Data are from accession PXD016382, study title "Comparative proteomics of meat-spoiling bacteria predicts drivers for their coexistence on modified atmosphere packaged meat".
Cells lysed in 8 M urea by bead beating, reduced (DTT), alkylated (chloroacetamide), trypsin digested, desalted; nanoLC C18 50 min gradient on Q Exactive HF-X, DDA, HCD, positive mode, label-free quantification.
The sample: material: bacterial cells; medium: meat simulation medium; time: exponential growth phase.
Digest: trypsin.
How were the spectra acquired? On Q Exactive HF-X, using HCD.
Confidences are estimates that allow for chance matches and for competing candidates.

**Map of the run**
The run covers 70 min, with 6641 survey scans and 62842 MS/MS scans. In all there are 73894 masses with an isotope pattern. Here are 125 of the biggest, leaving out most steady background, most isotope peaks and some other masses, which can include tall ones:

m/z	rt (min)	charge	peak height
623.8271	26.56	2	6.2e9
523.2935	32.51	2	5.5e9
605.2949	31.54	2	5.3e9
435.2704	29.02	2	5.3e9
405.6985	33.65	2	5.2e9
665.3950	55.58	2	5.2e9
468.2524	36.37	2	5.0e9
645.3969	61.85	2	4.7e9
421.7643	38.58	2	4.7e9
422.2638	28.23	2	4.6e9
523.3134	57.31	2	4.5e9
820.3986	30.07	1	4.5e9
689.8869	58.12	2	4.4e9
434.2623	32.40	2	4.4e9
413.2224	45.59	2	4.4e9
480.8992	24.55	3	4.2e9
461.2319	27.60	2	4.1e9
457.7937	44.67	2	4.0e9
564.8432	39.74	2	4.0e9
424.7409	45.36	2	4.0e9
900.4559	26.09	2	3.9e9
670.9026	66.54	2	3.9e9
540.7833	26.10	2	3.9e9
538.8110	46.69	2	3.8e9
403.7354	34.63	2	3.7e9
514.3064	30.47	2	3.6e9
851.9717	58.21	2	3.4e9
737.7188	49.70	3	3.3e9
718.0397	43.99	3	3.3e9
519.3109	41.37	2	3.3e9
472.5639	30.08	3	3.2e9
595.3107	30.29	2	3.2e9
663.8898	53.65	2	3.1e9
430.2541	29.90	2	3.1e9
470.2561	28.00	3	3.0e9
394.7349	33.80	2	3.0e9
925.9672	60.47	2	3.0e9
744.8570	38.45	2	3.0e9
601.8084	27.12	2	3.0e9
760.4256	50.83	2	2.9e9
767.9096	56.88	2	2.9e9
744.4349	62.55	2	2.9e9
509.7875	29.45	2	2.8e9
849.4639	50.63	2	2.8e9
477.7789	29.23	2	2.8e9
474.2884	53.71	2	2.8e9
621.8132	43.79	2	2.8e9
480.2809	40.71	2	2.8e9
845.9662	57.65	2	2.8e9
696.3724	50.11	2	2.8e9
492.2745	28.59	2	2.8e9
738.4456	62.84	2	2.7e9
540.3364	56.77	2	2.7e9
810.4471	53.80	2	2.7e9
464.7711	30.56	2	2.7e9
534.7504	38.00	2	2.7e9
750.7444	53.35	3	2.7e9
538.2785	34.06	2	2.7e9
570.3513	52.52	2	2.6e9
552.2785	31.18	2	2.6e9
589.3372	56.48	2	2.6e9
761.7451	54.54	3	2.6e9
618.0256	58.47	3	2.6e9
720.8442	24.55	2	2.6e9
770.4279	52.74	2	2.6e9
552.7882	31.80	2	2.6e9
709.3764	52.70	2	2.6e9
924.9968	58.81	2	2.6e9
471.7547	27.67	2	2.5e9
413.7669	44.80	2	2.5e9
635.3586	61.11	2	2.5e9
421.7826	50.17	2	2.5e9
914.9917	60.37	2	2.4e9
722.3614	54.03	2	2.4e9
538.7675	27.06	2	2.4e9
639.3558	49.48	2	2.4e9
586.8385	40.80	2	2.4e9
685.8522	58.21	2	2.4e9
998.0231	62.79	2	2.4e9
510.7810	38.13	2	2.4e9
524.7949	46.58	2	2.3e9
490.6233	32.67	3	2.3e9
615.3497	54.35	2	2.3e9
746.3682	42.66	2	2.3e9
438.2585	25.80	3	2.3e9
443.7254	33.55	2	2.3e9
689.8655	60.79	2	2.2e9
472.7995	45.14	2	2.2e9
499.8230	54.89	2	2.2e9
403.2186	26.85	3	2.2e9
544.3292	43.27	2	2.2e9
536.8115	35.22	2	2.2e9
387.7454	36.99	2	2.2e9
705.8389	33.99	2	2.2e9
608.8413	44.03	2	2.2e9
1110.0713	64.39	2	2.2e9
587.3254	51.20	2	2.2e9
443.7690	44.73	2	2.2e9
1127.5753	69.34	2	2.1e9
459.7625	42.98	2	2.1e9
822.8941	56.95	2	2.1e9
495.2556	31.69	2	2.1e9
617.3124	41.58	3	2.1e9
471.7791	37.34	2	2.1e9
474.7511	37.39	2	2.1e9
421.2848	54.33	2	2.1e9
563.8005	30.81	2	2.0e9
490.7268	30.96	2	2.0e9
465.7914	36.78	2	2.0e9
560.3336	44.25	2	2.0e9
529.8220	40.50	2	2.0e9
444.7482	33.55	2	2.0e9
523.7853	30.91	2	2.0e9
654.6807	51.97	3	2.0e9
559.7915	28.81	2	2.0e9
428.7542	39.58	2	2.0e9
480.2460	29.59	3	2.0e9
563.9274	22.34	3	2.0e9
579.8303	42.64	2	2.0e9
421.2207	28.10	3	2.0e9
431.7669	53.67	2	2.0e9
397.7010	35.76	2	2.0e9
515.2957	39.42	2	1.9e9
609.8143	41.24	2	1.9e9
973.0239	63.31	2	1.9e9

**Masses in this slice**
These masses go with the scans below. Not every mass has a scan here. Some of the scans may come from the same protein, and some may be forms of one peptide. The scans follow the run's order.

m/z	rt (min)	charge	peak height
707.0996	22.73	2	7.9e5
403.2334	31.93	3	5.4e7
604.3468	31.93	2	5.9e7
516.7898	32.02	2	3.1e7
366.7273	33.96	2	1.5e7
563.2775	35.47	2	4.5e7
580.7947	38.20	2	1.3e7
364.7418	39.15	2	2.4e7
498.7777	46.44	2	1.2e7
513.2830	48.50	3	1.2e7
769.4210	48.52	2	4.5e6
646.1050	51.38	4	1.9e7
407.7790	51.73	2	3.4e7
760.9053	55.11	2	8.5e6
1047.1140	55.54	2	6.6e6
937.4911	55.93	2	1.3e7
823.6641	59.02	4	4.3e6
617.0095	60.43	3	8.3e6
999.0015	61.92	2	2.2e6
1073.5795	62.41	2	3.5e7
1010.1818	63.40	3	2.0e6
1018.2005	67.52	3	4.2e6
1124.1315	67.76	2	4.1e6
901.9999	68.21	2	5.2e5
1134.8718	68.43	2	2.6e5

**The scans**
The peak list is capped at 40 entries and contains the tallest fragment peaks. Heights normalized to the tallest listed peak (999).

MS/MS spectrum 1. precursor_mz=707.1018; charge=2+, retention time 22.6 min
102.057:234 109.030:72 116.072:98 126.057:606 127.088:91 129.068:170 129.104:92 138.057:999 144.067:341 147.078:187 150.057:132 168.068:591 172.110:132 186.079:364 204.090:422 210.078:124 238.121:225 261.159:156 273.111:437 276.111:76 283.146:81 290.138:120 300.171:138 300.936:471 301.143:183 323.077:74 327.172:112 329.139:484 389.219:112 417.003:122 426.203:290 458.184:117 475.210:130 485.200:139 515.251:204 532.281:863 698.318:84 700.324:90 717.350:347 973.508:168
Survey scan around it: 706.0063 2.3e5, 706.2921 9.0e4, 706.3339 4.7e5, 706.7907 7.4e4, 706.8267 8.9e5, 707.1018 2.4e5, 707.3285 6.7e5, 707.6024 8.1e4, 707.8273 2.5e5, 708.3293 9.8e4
Fragment annotation: none made
Best match: not identified

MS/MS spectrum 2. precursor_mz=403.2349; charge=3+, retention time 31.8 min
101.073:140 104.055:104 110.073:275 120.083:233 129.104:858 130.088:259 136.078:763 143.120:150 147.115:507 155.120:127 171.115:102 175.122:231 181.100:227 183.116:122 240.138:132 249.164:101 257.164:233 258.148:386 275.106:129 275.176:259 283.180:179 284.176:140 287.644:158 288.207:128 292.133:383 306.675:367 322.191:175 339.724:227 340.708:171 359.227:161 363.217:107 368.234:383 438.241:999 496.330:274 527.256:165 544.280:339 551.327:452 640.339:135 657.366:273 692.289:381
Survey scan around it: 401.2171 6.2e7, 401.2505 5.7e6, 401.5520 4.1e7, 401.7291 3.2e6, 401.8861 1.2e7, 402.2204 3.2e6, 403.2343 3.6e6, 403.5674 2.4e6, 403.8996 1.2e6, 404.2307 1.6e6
Fragment annotation:
- 147.115: y1 +K
- 275.176: y2 +Q
- 438.241: y3 +Y
- 551.327: y4 +L
- 544.280: b5
- 657.366: b6 +L
- 129.104: y1-18
- 130.088: y1-17
- 257.164: y2-18
- 258.148: y2-17
- 527.256: b5-17
- 640.339: b6-17
- 292.133: int. YQ
- 101.073: imm(Q)
- 136.078: imm(Y)
Best match: VKDSNLLYQK, 99%

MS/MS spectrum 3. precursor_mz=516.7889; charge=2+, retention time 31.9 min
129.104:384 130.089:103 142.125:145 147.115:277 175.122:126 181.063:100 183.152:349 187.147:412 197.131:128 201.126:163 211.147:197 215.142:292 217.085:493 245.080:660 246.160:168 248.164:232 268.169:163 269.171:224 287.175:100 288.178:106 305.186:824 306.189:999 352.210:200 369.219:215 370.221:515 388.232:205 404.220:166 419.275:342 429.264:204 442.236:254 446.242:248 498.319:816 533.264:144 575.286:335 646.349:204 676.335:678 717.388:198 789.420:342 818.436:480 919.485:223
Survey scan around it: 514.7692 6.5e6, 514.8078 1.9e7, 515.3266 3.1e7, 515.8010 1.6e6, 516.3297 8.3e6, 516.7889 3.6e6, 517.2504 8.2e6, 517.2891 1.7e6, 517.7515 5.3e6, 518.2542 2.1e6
Fragment annotation:
- 147.115: y1 +K
- 404.220: y4 +AGE
- 533.264: y5 +E
- 646.349: y6 +I
- 717.388: y7 +A
- 818.436: y8 +T
- 919.485: y9 +T
- 215.142: b2 +IT
- 129.104: y1-18
- 130.089: y1-17
- 197.131: b2-18
- 369.219: b4-18
- 187.147: a2
Best match: ITTAIEAGEK, 99%

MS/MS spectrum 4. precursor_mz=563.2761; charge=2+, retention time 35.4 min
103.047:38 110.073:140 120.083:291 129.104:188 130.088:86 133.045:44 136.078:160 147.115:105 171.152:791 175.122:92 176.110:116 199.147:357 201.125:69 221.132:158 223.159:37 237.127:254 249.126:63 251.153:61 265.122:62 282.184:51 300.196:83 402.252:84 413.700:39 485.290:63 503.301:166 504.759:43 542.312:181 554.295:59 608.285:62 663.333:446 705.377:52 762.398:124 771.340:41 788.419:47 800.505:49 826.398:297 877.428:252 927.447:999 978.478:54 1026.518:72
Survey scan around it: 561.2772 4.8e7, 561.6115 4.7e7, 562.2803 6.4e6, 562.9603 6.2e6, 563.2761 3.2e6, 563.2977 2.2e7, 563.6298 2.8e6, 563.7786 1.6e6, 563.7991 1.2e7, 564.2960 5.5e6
Fragment annotation:
- 175.122: y1 +R
- 485.290: y4 +PNV
- 542.312: y5 +G
- 705.377: y6 +Y
- 762.398: y7 +G
- 877.428: y8 +D
- 978.478: y9 +T
- 249.126: b2 +FT
- 221.132: a2
- 120.083: imm(F)
- 136.078: imm(Y)
Best match: FTDGYGPNVR, 99%
Likely also present: VVTYC[Carbamidomethyl]TGGIR, charge 2, m/z 563.30; its peaks: b2 199.147, b3 300.196, y4 402.252, y5 503.301, y6 663.333, y7 826.398, y8 927.447, y9 1026.518

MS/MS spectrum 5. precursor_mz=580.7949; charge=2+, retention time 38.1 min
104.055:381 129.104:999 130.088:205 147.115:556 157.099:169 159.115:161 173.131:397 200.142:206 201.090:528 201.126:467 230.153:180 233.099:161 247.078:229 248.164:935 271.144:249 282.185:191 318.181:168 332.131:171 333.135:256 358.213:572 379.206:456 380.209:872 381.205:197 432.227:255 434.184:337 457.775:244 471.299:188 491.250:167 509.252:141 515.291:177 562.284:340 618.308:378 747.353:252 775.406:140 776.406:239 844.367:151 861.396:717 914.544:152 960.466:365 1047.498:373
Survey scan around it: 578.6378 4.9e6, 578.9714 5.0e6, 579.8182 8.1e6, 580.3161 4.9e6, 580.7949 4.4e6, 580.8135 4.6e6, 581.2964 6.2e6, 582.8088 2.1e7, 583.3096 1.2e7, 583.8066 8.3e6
Fragment annotation:
- 147.115: y1 +K
- 318.181: y3 +GN
- 432.227: y4 +N
- 618.308: y5 +W
- 747.353: y6 +E
- 861.396: y7 +N
- 960.466: y8 +V
- 1047.498: y9 +S
- 201.126: b2 +LS
- 129.104: y1-18
- 130.088: y1-17
- 844.367: y7-17
- 282.185: b3-18
- 173.131: a2
Best match: LSVNEWNGNK, 99%

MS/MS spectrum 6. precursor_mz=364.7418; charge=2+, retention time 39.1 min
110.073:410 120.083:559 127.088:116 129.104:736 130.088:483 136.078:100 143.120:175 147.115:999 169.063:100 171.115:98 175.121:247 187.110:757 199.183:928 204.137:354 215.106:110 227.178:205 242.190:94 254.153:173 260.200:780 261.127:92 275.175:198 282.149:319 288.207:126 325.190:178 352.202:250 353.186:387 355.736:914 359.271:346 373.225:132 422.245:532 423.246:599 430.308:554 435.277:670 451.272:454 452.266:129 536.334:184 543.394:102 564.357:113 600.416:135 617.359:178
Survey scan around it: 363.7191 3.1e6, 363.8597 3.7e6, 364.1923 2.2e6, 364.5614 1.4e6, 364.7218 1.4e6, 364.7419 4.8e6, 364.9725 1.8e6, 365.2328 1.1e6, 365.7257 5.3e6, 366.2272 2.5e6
Fragment annotation:
- 147.115: y1 +K
- 260.200: y2 +L
- 359.271: y3 +V
- 430.308: y4 +A
- 543.394: y5 +L
- 600.416: y6 +G
- 129.104: y1-18
- 130.088: y1-17
- 242.190: y2-18
- 169.063: b2-17
- 282.149: b3-17
- 352.202: b4-18
- 353.186: b4-17
- 451.272: b5-18
- 564.357: b6-18
- 355.736: p-18^2
- 143.120: int. GL-28
- 171.115: int. GL
Best match: QGLAVLK, 99%

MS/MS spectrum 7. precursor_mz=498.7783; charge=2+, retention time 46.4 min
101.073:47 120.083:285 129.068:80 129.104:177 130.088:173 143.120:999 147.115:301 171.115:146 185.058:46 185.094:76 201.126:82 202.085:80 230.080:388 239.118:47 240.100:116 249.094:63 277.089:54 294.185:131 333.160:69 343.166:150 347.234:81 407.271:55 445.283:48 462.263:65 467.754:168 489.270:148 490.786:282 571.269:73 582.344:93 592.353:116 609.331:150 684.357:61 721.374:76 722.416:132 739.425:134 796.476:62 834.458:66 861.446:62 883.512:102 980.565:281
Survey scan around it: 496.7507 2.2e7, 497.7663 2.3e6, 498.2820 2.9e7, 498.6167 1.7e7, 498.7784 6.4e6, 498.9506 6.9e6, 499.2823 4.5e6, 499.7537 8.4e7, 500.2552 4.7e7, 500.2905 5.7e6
Fragment annotation:
- 147.115: y1 +K
- 294.185: y2 +F
- 407.271: y3 +L
- 592.353: y5 +GQ
- 739.425: y6 +F
- 129.104: y1-18
- 130.088: y1-17
- 239.118: b2-18
- 240.100: b2-17
- 571.269: b5-18
- 684.357: b6-18
- 101.073: a1
- 489.270: p-18^2
- 333.160: int. QFG
- 120.083: imm(F)
Best match: QQFGQLFK isolated at M+1, 99%

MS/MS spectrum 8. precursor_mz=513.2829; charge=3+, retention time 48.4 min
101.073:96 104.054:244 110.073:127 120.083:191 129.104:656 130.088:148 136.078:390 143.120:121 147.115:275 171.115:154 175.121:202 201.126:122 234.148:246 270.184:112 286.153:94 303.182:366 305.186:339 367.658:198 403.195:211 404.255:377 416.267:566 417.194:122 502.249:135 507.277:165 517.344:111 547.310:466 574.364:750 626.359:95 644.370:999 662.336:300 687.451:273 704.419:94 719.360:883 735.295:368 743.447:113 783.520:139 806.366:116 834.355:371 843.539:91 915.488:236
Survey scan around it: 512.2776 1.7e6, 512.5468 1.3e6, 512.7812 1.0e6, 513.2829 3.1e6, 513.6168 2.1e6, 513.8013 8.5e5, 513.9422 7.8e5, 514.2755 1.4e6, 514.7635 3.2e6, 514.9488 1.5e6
Fragment annotation:
- 147.115: y1 +K
- 234.148: y2 +S
- 305.186: y3 +A
- 404.255: y4 +V
- 517.344: y5 +I
- 574.364: y6 +G
- 687.451: y7 +L
- 843.539: y9 +GV
- 129.104: y1-18
- 130.088: y1-17
- 735.295: b6-17
- 367.658: b6-18^2
- 417.194: b7-18^2
- 502.249: b9-18^2
- 101.073: a1
- 507.277: p-18^3
- 270.184: int. GVL
- 110.073: imm(H)
Best match: QNWHEGVLGIVASK, 99%

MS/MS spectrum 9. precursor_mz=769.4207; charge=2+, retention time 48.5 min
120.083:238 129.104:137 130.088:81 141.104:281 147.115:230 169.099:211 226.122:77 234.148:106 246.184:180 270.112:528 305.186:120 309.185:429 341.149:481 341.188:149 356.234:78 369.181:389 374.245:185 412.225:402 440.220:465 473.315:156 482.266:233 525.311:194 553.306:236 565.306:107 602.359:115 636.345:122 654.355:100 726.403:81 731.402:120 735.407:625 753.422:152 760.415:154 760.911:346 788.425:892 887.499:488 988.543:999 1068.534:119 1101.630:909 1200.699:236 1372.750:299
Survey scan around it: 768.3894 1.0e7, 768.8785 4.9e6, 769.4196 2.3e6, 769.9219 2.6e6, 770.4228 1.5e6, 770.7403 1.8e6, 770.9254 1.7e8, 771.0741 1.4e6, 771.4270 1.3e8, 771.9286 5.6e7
The same neutral mass as scan 8, at another charge and at about the same time. Recurring here: scan 8's y1, y2 and y3.
Fragment annotation:
- 147.115: y1 +K
- 234.148: y2 +S
- 305.186: y3 +A
- 130.088: y1-17
- 760.415: p-18^2
- 760.911: p-17^2
Best match: QNWHEGVLGIVASK, 60%; another sequence or form, 40%

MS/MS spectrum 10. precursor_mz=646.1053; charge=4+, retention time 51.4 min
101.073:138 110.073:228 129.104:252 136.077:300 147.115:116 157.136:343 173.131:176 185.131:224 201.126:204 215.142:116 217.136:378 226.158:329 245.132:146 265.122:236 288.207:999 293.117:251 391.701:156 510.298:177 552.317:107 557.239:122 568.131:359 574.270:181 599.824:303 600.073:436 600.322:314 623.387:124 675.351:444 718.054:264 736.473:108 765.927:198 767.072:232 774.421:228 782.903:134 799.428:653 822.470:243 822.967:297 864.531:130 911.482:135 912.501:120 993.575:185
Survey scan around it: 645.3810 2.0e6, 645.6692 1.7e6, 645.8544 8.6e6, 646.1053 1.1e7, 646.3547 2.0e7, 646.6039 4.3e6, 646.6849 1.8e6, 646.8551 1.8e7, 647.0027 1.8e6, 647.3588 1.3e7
Fragment annotation:
- 288.207: y2 +IR
- 675.351: y6
- 774.421: y7 +V
- 911.482: y8 +H
- 799.428: y14^2
- 718.054: y20^3
- 767.072: y21^3 +F
- 599.824: y22^4 +P
- 185.131: b2 +LA
- 157.136: a2
- 574.270: int. PFGTGN
- 101.073: imm(Q)
- 110.073: imm(H)
- 600.073: y22^4+i
- 600.322: y22^4+2i
Best match: LAPFGTGNPKPSFLIEHVSGQDIR isolated at M+1, 90%

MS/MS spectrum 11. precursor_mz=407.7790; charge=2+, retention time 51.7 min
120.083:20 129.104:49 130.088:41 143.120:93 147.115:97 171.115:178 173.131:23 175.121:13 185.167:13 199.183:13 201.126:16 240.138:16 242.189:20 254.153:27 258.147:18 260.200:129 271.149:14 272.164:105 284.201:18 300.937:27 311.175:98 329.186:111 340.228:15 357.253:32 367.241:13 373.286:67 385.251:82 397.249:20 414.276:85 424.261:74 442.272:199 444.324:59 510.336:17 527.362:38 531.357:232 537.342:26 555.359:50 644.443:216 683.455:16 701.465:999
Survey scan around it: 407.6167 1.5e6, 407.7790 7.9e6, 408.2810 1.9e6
Fragment annotation:
- 147.115: y1 +K
- 260.200: y2 +I
- 373.286: y3 +L
- 444.324: y4 +A
- 531.357: y5 +S
- 644.443: y6 +L
- 701.465: y7 +G
- 171.115: b2 +IG
- 284.201: b3 +L
- 442.272: b5 +SA
- 555.359: b6 +L
- 129.104: y1-18
- 130.088: y1-17
- 242.189: y2-18
- 683.455: y7-18
- 424.261: b5-18
- 537.342: b6-18
- 143.120: a2
- 414.276: a5
- 527.362: a6
- 173.131: int. LS-28
- 201.126: int. LS
- 240.138: int. GLS-18
- 254.153: int. LSA-18
- 258.147: int. GLS
- 272.164: int. LSA
- 329.186: int. GLSA
- 385.251: int. LSAL
Best match: IGLSALIK, 99%

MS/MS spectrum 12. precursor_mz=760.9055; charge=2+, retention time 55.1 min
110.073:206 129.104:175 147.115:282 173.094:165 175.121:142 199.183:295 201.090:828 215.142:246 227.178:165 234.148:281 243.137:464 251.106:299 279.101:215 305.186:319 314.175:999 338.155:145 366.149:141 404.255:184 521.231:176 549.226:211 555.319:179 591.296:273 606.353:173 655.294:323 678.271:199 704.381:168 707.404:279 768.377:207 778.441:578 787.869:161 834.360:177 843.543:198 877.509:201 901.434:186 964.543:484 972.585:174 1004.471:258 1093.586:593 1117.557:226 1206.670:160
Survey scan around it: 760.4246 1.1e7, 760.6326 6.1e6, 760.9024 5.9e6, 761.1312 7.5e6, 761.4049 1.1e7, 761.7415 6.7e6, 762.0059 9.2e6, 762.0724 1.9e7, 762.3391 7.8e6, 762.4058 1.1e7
Relative to scan 8, the neutral mass is about 17.03 Da lighter. The peaks in common include that scan's y1, y2, y3, y4 and y9.
Fragment annotation:
- 147.115: y1 +K
- 234.148: y2 +S
- 305.186: y3 +A
- 404.255: y4 +V
- 843.543: y9
- 972.585: y10 +E
- 549.226: b4
- 678.271: b5 +E
- 834.360: b7 +GV
- 1004.471: b9 +LG
- 1117.557: b10 +I
- 129.104: y1-18
- 521.231: a4
- 110.073: imm(H)
Best match: [Gln->pyro-Glu]-QNWHEGVLGIVASK, 99%
Likely also present: AELIESVATSTGLTK, charge 2, m/z 760.43; its peaks: b2 201.090, b3 314.175, y6 606.353, y7 707.404, y8 778.441, y9 877.509, y10 964.543, y11 1093.586, y12 1206.670

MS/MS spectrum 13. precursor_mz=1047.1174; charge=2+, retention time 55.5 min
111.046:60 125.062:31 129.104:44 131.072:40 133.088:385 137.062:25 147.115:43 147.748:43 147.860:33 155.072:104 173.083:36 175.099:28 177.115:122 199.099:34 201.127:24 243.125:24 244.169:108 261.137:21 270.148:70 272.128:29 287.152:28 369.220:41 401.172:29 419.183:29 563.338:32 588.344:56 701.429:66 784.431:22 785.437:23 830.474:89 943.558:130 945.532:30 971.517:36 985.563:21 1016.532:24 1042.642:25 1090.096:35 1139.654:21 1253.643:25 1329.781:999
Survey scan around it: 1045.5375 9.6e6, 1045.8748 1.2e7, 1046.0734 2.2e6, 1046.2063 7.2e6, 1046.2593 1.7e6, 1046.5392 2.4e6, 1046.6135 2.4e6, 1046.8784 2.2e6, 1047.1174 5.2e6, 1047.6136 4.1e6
Fragment annotation: none made
Best match: unassigned

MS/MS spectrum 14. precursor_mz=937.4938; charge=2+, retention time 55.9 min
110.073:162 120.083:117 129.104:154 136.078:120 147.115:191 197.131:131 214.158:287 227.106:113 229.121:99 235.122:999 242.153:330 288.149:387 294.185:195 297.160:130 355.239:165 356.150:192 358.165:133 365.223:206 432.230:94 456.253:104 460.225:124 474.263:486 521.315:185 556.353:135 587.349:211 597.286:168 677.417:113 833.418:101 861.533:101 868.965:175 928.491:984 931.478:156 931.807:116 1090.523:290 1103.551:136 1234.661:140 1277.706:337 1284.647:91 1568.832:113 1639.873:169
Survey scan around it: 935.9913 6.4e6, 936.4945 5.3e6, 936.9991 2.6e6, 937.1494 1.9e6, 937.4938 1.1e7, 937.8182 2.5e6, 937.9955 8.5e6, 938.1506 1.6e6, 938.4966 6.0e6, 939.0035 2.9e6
Fragment annotation:
- 147.115: y1 +K
- 294.185: y2 +F
- 365.223: y3 +A
- 521.315: y5 +GV
- 861.533: y9
- 1277.706: y13
- 1568.832: y16 +GAY
- 1639.873: y17 +A
- 868.965: y18^2 +P
- 235.122: b2 +HP
- 597.286: b6
- 129.104: y1-18
- 288.149: b3-18
- 928.491: p-18^2
- 229.121: int. DL
- 297.160: int. PAGA
- 460.225: int. PAGAY
- 110.073: imm(H)
- 120.083: imm(F)
- 136.078: imm(Y)
Best match: HPAGAYPFGDLAGVGVAFK, 99%
Likely also present: QLLQDLGREPTPEEIGAEMDLPTEK, charge 3, m/z 937.15; its peaks: b2 242.153, b3 355.239, y4 474.263, y5 587.349, y7 833.418, y10 1090.523

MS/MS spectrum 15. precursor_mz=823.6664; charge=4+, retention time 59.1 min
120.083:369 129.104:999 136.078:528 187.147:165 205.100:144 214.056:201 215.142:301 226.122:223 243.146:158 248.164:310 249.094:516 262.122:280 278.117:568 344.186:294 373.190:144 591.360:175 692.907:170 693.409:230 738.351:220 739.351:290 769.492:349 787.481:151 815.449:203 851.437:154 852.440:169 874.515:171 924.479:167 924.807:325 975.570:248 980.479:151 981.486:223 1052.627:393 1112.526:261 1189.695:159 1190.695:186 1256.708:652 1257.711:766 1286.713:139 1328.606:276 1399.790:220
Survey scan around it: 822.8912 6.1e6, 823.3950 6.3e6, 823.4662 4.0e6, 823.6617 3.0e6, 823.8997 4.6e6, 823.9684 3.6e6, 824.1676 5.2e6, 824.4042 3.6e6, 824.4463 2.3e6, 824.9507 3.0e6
Fragment annotation: none made
Best match: no reliable match

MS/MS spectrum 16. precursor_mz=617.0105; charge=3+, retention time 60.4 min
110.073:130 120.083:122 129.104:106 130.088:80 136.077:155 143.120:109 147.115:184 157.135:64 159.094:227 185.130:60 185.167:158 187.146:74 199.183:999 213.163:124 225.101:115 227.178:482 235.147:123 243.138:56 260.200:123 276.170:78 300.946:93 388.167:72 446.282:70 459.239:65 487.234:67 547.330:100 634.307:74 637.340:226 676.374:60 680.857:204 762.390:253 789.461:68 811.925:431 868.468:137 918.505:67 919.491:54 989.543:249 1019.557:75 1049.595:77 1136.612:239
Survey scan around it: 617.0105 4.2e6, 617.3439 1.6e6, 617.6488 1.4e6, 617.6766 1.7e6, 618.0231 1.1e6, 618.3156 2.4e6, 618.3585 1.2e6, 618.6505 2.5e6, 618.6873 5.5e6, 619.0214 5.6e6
Fragment annotation:
- 147.115: y1 +K
- 260.200: y2 +L
- 446.282: y3 +W
- 547.330: y4 +T
- 676.374: y5 +E
- 789.461: y6 +L
- 918.505: y7 +E
- 989.543: y8 +A
- 1136.612: y9 +F
- 637.340: y10^2 +H
- 680.857: y11^2 +S
- 762.390: y12^2 +Y
- 811.925: y13^2 +V
- 868.468: y14^2 +L
- 227.178: b2 +LL
- 129.104: y1-18
- 130.088: y1-17
- 199.183: a2
- 185.167: int. LV-28
- 213.163: int. LV
- 225.101: int. SH
- 243.138: int. EL
- 388.167: int. YSH
- 487.234: int. VYSH
- 110.073: imm(H)
- 120.083: imm(F)
- 136.077: imm(Y)
- 159.094: imm(W)
Best match: LLVYSHFAELETWLK, 99%

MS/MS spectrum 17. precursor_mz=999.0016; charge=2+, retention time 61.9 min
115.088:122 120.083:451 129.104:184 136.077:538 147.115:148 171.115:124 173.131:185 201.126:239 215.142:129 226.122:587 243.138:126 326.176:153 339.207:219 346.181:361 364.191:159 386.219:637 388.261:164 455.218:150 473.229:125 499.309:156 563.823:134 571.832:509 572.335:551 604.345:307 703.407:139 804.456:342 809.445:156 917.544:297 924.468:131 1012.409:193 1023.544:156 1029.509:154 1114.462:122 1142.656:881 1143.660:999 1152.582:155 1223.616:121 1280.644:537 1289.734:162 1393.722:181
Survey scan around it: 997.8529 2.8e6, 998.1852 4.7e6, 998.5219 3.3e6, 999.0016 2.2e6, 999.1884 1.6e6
Fragment annotation:
- 386.219: y3 +PNR
- 499.309: y4 +I
- 809.445: y6 +FY
- 924.468: y7 +D
- 1023.544: y8 +V
- 1152.582: y9 +E
- 1223.616: y10 +A
- 1280.644: y11 +G
- 1393.722: y12 +L
- 473.229: b4
- 326.176: b3-18
- 455.218: b4-18
- 120.083: imm(F)
- 136.077: imm(Y)
Best match: ETLEMLGAEVDFYIPNR, 98%
Likely also present: VTYLTPNEHEFEELFPQLTVSEGLAK, charge 3, m/z 997.85; its peaks: y1 147.115, b2 201.126, b3 364.191, y4 388.261, y7 703.407, y8 804.456, y9 917.544, y11 1142.656, y12 1289.734

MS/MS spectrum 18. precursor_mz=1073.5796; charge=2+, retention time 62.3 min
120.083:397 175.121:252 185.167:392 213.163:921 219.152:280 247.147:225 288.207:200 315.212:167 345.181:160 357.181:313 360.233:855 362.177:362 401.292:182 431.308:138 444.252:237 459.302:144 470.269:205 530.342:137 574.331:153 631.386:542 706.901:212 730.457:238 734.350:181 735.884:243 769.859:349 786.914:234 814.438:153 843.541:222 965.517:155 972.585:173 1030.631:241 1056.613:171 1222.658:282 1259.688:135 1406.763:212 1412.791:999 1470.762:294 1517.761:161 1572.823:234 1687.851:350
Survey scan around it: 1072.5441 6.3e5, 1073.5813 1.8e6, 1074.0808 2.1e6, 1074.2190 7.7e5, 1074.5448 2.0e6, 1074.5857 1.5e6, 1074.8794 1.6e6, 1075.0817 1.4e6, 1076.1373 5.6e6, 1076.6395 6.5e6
Fragment annotation:
- 175.121: y1 +R
- 288.207: y2 +L
- 401.292: y3 +I
- 631.386: y5 +TE
- 730.457: y6 +V
- 843.541: y7 +L
- 972.585: y8 +E
- 1412.791: y12
- 706.901: y12^2
- 1572.823: y13 +C[Carbamidomethyl]
- 786.914: y13^2
- 1687.851: y14 +D
- 213.163: b2 +IV
- 360.233: b3 +F
- 459.302: b4 +V
- 574.331: b5 +D
- 1056.613: y9-17
- 185.167: a2
- 431.308: a4
- 219.152: int. VF-28
- 247.147: int. VF
- 362.177: int. FVD
- 120.083: imm(F)
Best match: IVFVDC[Carbamidomethyl]PNQTELVTEILR, 99%

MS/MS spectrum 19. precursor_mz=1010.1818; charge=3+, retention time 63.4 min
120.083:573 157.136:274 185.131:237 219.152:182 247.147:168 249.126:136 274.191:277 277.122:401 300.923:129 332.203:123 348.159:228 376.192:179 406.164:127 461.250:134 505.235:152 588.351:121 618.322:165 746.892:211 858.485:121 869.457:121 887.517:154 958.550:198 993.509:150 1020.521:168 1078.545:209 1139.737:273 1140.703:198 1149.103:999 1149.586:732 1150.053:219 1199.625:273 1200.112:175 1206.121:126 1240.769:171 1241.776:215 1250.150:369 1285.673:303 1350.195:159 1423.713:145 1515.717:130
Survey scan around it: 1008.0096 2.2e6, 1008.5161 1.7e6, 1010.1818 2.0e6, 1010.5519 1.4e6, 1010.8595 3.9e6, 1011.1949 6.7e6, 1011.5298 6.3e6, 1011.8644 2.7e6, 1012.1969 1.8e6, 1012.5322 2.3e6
Fragment annotation:
- 869.457: y8
- 1515.717: y14
- 1020.521: y20^2
- 1206.121: y23^2 +IEE
- 247.147: b2 +VF
- 376.192: b3 +E
- 505.235: b4 +E
- 618.322: b5 +L
- 219.152: a2
- 120.083: imm(F)
Best match: VFEELIEEGAGLILTC[Carbamidomethyl]DNGVSGHEAIQK, 60%; another sequence or form, 40%

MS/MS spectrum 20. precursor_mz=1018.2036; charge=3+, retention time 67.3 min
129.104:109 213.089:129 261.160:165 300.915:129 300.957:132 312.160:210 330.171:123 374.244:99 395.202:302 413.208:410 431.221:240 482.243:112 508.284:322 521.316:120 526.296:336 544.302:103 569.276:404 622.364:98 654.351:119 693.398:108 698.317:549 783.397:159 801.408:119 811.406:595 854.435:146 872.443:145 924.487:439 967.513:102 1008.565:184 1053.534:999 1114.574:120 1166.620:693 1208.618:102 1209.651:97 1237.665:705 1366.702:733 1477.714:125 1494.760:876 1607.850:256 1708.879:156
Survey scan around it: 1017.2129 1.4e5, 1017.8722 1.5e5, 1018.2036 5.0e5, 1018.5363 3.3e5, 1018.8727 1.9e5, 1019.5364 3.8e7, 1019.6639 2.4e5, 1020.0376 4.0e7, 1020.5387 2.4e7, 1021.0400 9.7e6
Fragment annotation:
- 261.160: y2 +NK
- 374.244: y3 +I
- 521.316: y4 +F
- 622.364: y5 +T
- 693.398: y6 +A
- 1208.618: y11
- 1008.565: b10
- 129.104: y1-18
Best match: LGEAKPAVELLTTFDEEEADSLATFINK isolated at M+1, 90%

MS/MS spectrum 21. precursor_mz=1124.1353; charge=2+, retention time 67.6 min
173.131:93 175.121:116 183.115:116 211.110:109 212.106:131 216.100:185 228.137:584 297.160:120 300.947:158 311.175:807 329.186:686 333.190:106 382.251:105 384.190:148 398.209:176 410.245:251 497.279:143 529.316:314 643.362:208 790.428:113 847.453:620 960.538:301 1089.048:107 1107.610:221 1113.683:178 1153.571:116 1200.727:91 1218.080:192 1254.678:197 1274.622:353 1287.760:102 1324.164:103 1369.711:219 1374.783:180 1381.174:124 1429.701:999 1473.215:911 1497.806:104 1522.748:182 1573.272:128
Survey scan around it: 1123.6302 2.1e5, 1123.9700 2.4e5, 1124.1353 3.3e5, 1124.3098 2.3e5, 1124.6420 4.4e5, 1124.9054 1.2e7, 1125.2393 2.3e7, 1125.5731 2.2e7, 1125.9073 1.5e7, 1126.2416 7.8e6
Fragment annotation:
- 175.121: y1 +R
- 1113.683: y10
- 1200.727: y11 +S
- 1287.760: y12 +S
- 1374.783: y13 +S
Best match: ITELSESLSSSPLFAGLLLNR, 90%

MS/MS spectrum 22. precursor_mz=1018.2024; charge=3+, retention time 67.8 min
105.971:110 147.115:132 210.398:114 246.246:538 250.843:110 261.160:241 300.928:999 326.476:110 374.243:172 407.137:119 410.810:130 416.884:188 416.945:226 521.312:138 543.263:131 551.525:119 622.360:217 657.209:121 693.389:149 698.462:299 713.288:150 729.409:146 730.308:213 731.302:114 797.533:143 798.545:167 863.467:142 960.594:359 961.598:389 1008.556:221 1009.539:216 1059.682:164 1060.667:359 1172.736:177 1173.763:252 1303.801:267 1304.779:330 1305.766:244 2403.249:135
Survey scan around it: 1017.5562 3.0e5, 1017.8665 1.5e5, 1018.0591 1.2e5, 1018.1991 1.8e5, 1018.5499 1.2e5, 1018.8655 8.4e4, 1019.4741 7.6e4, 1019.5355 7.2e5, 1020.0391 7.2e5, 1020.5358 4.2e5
Fragment annotation:
- 147.115: y1 +K
- 261.160: y2 +N
- 374.243: y3 +I
- 521.312: y4 +F
- 622.360: y5 +T
- 693.389: y6 +A
- 1008.556: b10
- 1305.766: b13-18
Best match: LGEAKPAVELLTTFDEEEADSLATFINK isolated at M+1, 90%

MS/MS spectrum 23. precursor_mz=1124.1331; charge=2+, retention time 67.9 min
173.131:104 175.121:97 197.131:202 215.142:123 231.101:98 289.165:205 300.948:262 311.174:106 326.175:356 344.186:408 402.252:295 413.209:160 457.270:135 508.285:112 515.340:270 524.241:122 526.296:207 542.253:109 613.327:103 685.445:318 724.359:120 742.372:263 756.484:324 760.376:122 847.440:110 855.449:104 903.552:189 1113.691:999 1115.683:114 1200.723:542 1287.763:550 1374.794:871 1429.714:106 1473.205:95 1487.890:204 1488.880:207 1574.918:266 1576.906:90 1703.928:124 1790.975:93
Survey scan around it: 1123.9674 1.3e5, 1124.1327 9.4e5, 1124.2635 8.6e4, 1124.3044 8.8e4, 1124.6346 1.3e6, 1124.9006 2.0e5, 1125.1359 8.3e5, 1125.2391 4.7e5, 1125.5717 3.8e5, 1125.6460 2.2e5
The same precursor as scan 21 and at about the same time. The peaks in common include scan 21's y1, y10, y11, y12 and y13.
Fragment annotation:
- 175.121: y1 +R
- 289.165: y2 +N
- 402.252: y3 +L
- 515.340: y4 +L
- 685.445: y6 +GL
- 756.484: y7 +A
- 903.552: y8 +F
- 1113.691: y10 +PL
- 1200.723: y11 +S
- 1287.763: y12 +S
- 1374.794: y13 +S
- 1487.890: y14 +L
- 1574.918: y15 +S
- 1790.975: y17 +SE
- 215.142: b2 +IT
- 344.186: b3 +E
- 457.270: b4 +L
- 760.376: b7 +SES
- 197.131: b2-18
- 326.175: b3-18
- 526.296: b5-18
- 742.372: b7-18
- 855.449: b8-18
- 231.101: int. TE
Best match: ITELSESLSSSPLFAGLLLNR, 99%

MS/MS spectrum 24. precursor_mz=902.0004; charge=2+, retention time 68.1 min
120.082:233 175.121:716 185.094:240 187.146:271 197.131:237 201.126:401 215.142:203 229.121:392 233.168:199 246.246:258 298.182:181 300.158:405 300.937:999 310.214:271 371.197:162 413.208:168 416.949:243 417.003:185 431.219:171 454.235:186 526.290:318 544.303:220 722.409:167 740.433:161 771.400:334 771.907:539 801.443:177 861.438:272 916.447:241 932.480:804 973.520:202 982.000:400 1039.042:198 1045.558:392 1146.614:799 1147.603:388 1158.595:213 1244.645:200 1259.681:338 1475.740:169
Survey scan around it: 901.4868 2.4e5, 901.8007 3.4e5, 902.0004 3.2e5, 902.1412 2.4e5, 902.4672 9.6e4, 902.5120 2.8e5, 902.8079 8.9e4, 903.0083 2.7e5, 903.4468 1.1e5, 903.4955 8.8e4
Fragment annotation:
- 175.121: y1 +R
- 861.438: y7
- 932.480: y8 +A
- 1045.558: y9 +I
- 1146.614: y10 +T
- 1259.681: y11 +I
- 215.142: b2 +IT
- 544.303: b5 +LSE
- 197.131: b2-18
- 310.214: b3-18
- 526.290: b5-18
- 740.433: b7-18
- 187.146: a2
- 201.126: int. LS
- 229.121: int. ID
- 431.219: int. TLSE
Best match: ITLSEITIATIDEIDR, 99%

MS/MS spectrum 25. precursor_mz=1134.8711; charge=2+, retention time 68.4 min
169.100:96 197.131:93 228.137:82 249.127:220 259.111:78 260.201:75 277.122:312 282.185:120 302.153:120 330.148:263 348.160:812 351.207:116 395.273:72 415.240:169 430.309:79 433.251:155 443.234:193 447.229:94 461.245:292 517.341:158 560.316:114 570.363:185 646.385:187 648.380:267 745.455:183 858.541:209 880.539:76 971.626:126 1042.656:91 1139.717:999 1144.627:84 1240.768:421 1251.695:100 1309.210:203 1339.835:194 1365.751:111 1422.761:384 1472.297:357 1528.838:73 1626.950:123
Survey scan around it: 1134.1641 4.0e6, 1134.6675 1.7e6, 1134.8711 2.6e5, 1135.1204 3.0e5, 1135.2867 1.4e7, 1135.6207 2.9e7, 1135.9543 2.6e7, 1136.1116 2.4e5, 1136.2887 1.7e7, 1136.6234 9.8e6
Fragment annotation: none made
Best match: no peptide assigned

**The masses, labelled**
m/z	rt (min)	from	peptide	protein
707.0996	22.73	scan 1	unlabelled	-
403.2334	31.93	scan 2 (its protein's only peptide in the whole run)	VKDSNLLYQK	Phosphatidylglycerophosphatase A (A0AAW9JU88) (rests on one peptide)
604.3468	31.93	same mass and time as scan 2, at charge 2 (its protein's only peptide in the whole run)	VKDSNLLYQK	Phosphatidylglycerophosphatase A (A0AAW9JU88) (rests on one peptide)
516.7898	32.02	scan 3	ITTAIEAGEK	recJ
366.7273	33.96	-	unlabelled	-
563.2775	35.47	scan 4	FTDGYGPNVR	recJ
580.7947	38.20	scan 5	LSVNEWNGNK	recJ
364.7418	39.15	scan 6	QGLAVLK	recJ
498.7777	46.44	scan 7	QQFGQLFK isolated at M+1	recJ
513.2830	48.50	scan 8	QNWHEGVLGIVASK	recJ
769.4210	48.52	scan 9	QNWHEGVLGIVASK (uncertain)	recJ, if the peptide is right
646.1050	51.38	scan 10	LAPFGTGNPKPSFLIEHVSGQDIR isolated at M+1	recJ
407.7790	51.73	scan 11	IGLSALIK	recJ
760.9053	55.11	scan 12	[Gln->pyro-Glu]-QNWHEGVLGIVASK	recJ
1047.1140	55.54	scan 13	unlabelled	-
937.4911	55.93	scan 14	HPAGAYPFGDLAGVGVAFK	recJ
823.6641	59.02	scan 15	unlabelled	-
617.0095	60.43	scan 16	LLVYSHFAELETWLK	recJ
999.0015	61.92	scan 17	ETLEMLGAEVDFYIPNR	recJ
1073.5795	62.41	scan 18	IVFVDC[Carbamidomethyl]PNQTELVTEILR	recJ
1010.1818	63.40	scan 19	VFEELIEEGAGLILTC[Carbamidomethyl]DNGVSGHEAIQK (uncertain)	recJ, if the peptide is right
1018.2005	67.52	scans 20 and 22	LGEAKPAVELLTTFDEEEADSLATFINK isolated at M+1	recJ
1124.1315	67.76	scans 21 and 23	ITELSESLSSSPLFAGLLLNR	recJ
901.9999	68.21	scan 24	ITLSEITIATIDEIDR	recJ
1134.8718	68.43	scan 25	unlabelled	-

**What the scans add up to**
- Scans 3, 4, 5, 6, 7, 8, 10, 11, 12, 14, 16, 17, 18, 20, 21, 22, 23 and 24: 15 peptides of Single-stranded-DNA-specific exonuclease RecJ (recJ, A0AAW9JRD0). These scans cover residues 20-40, 75-84, 104-130, 189-207, 245-251, 256-263, 291-318, 353-366, 459-498, 544-553, 628-645, 671-678 and 755-769 of its 776 residues. Scans 9 and 19 may belong here too.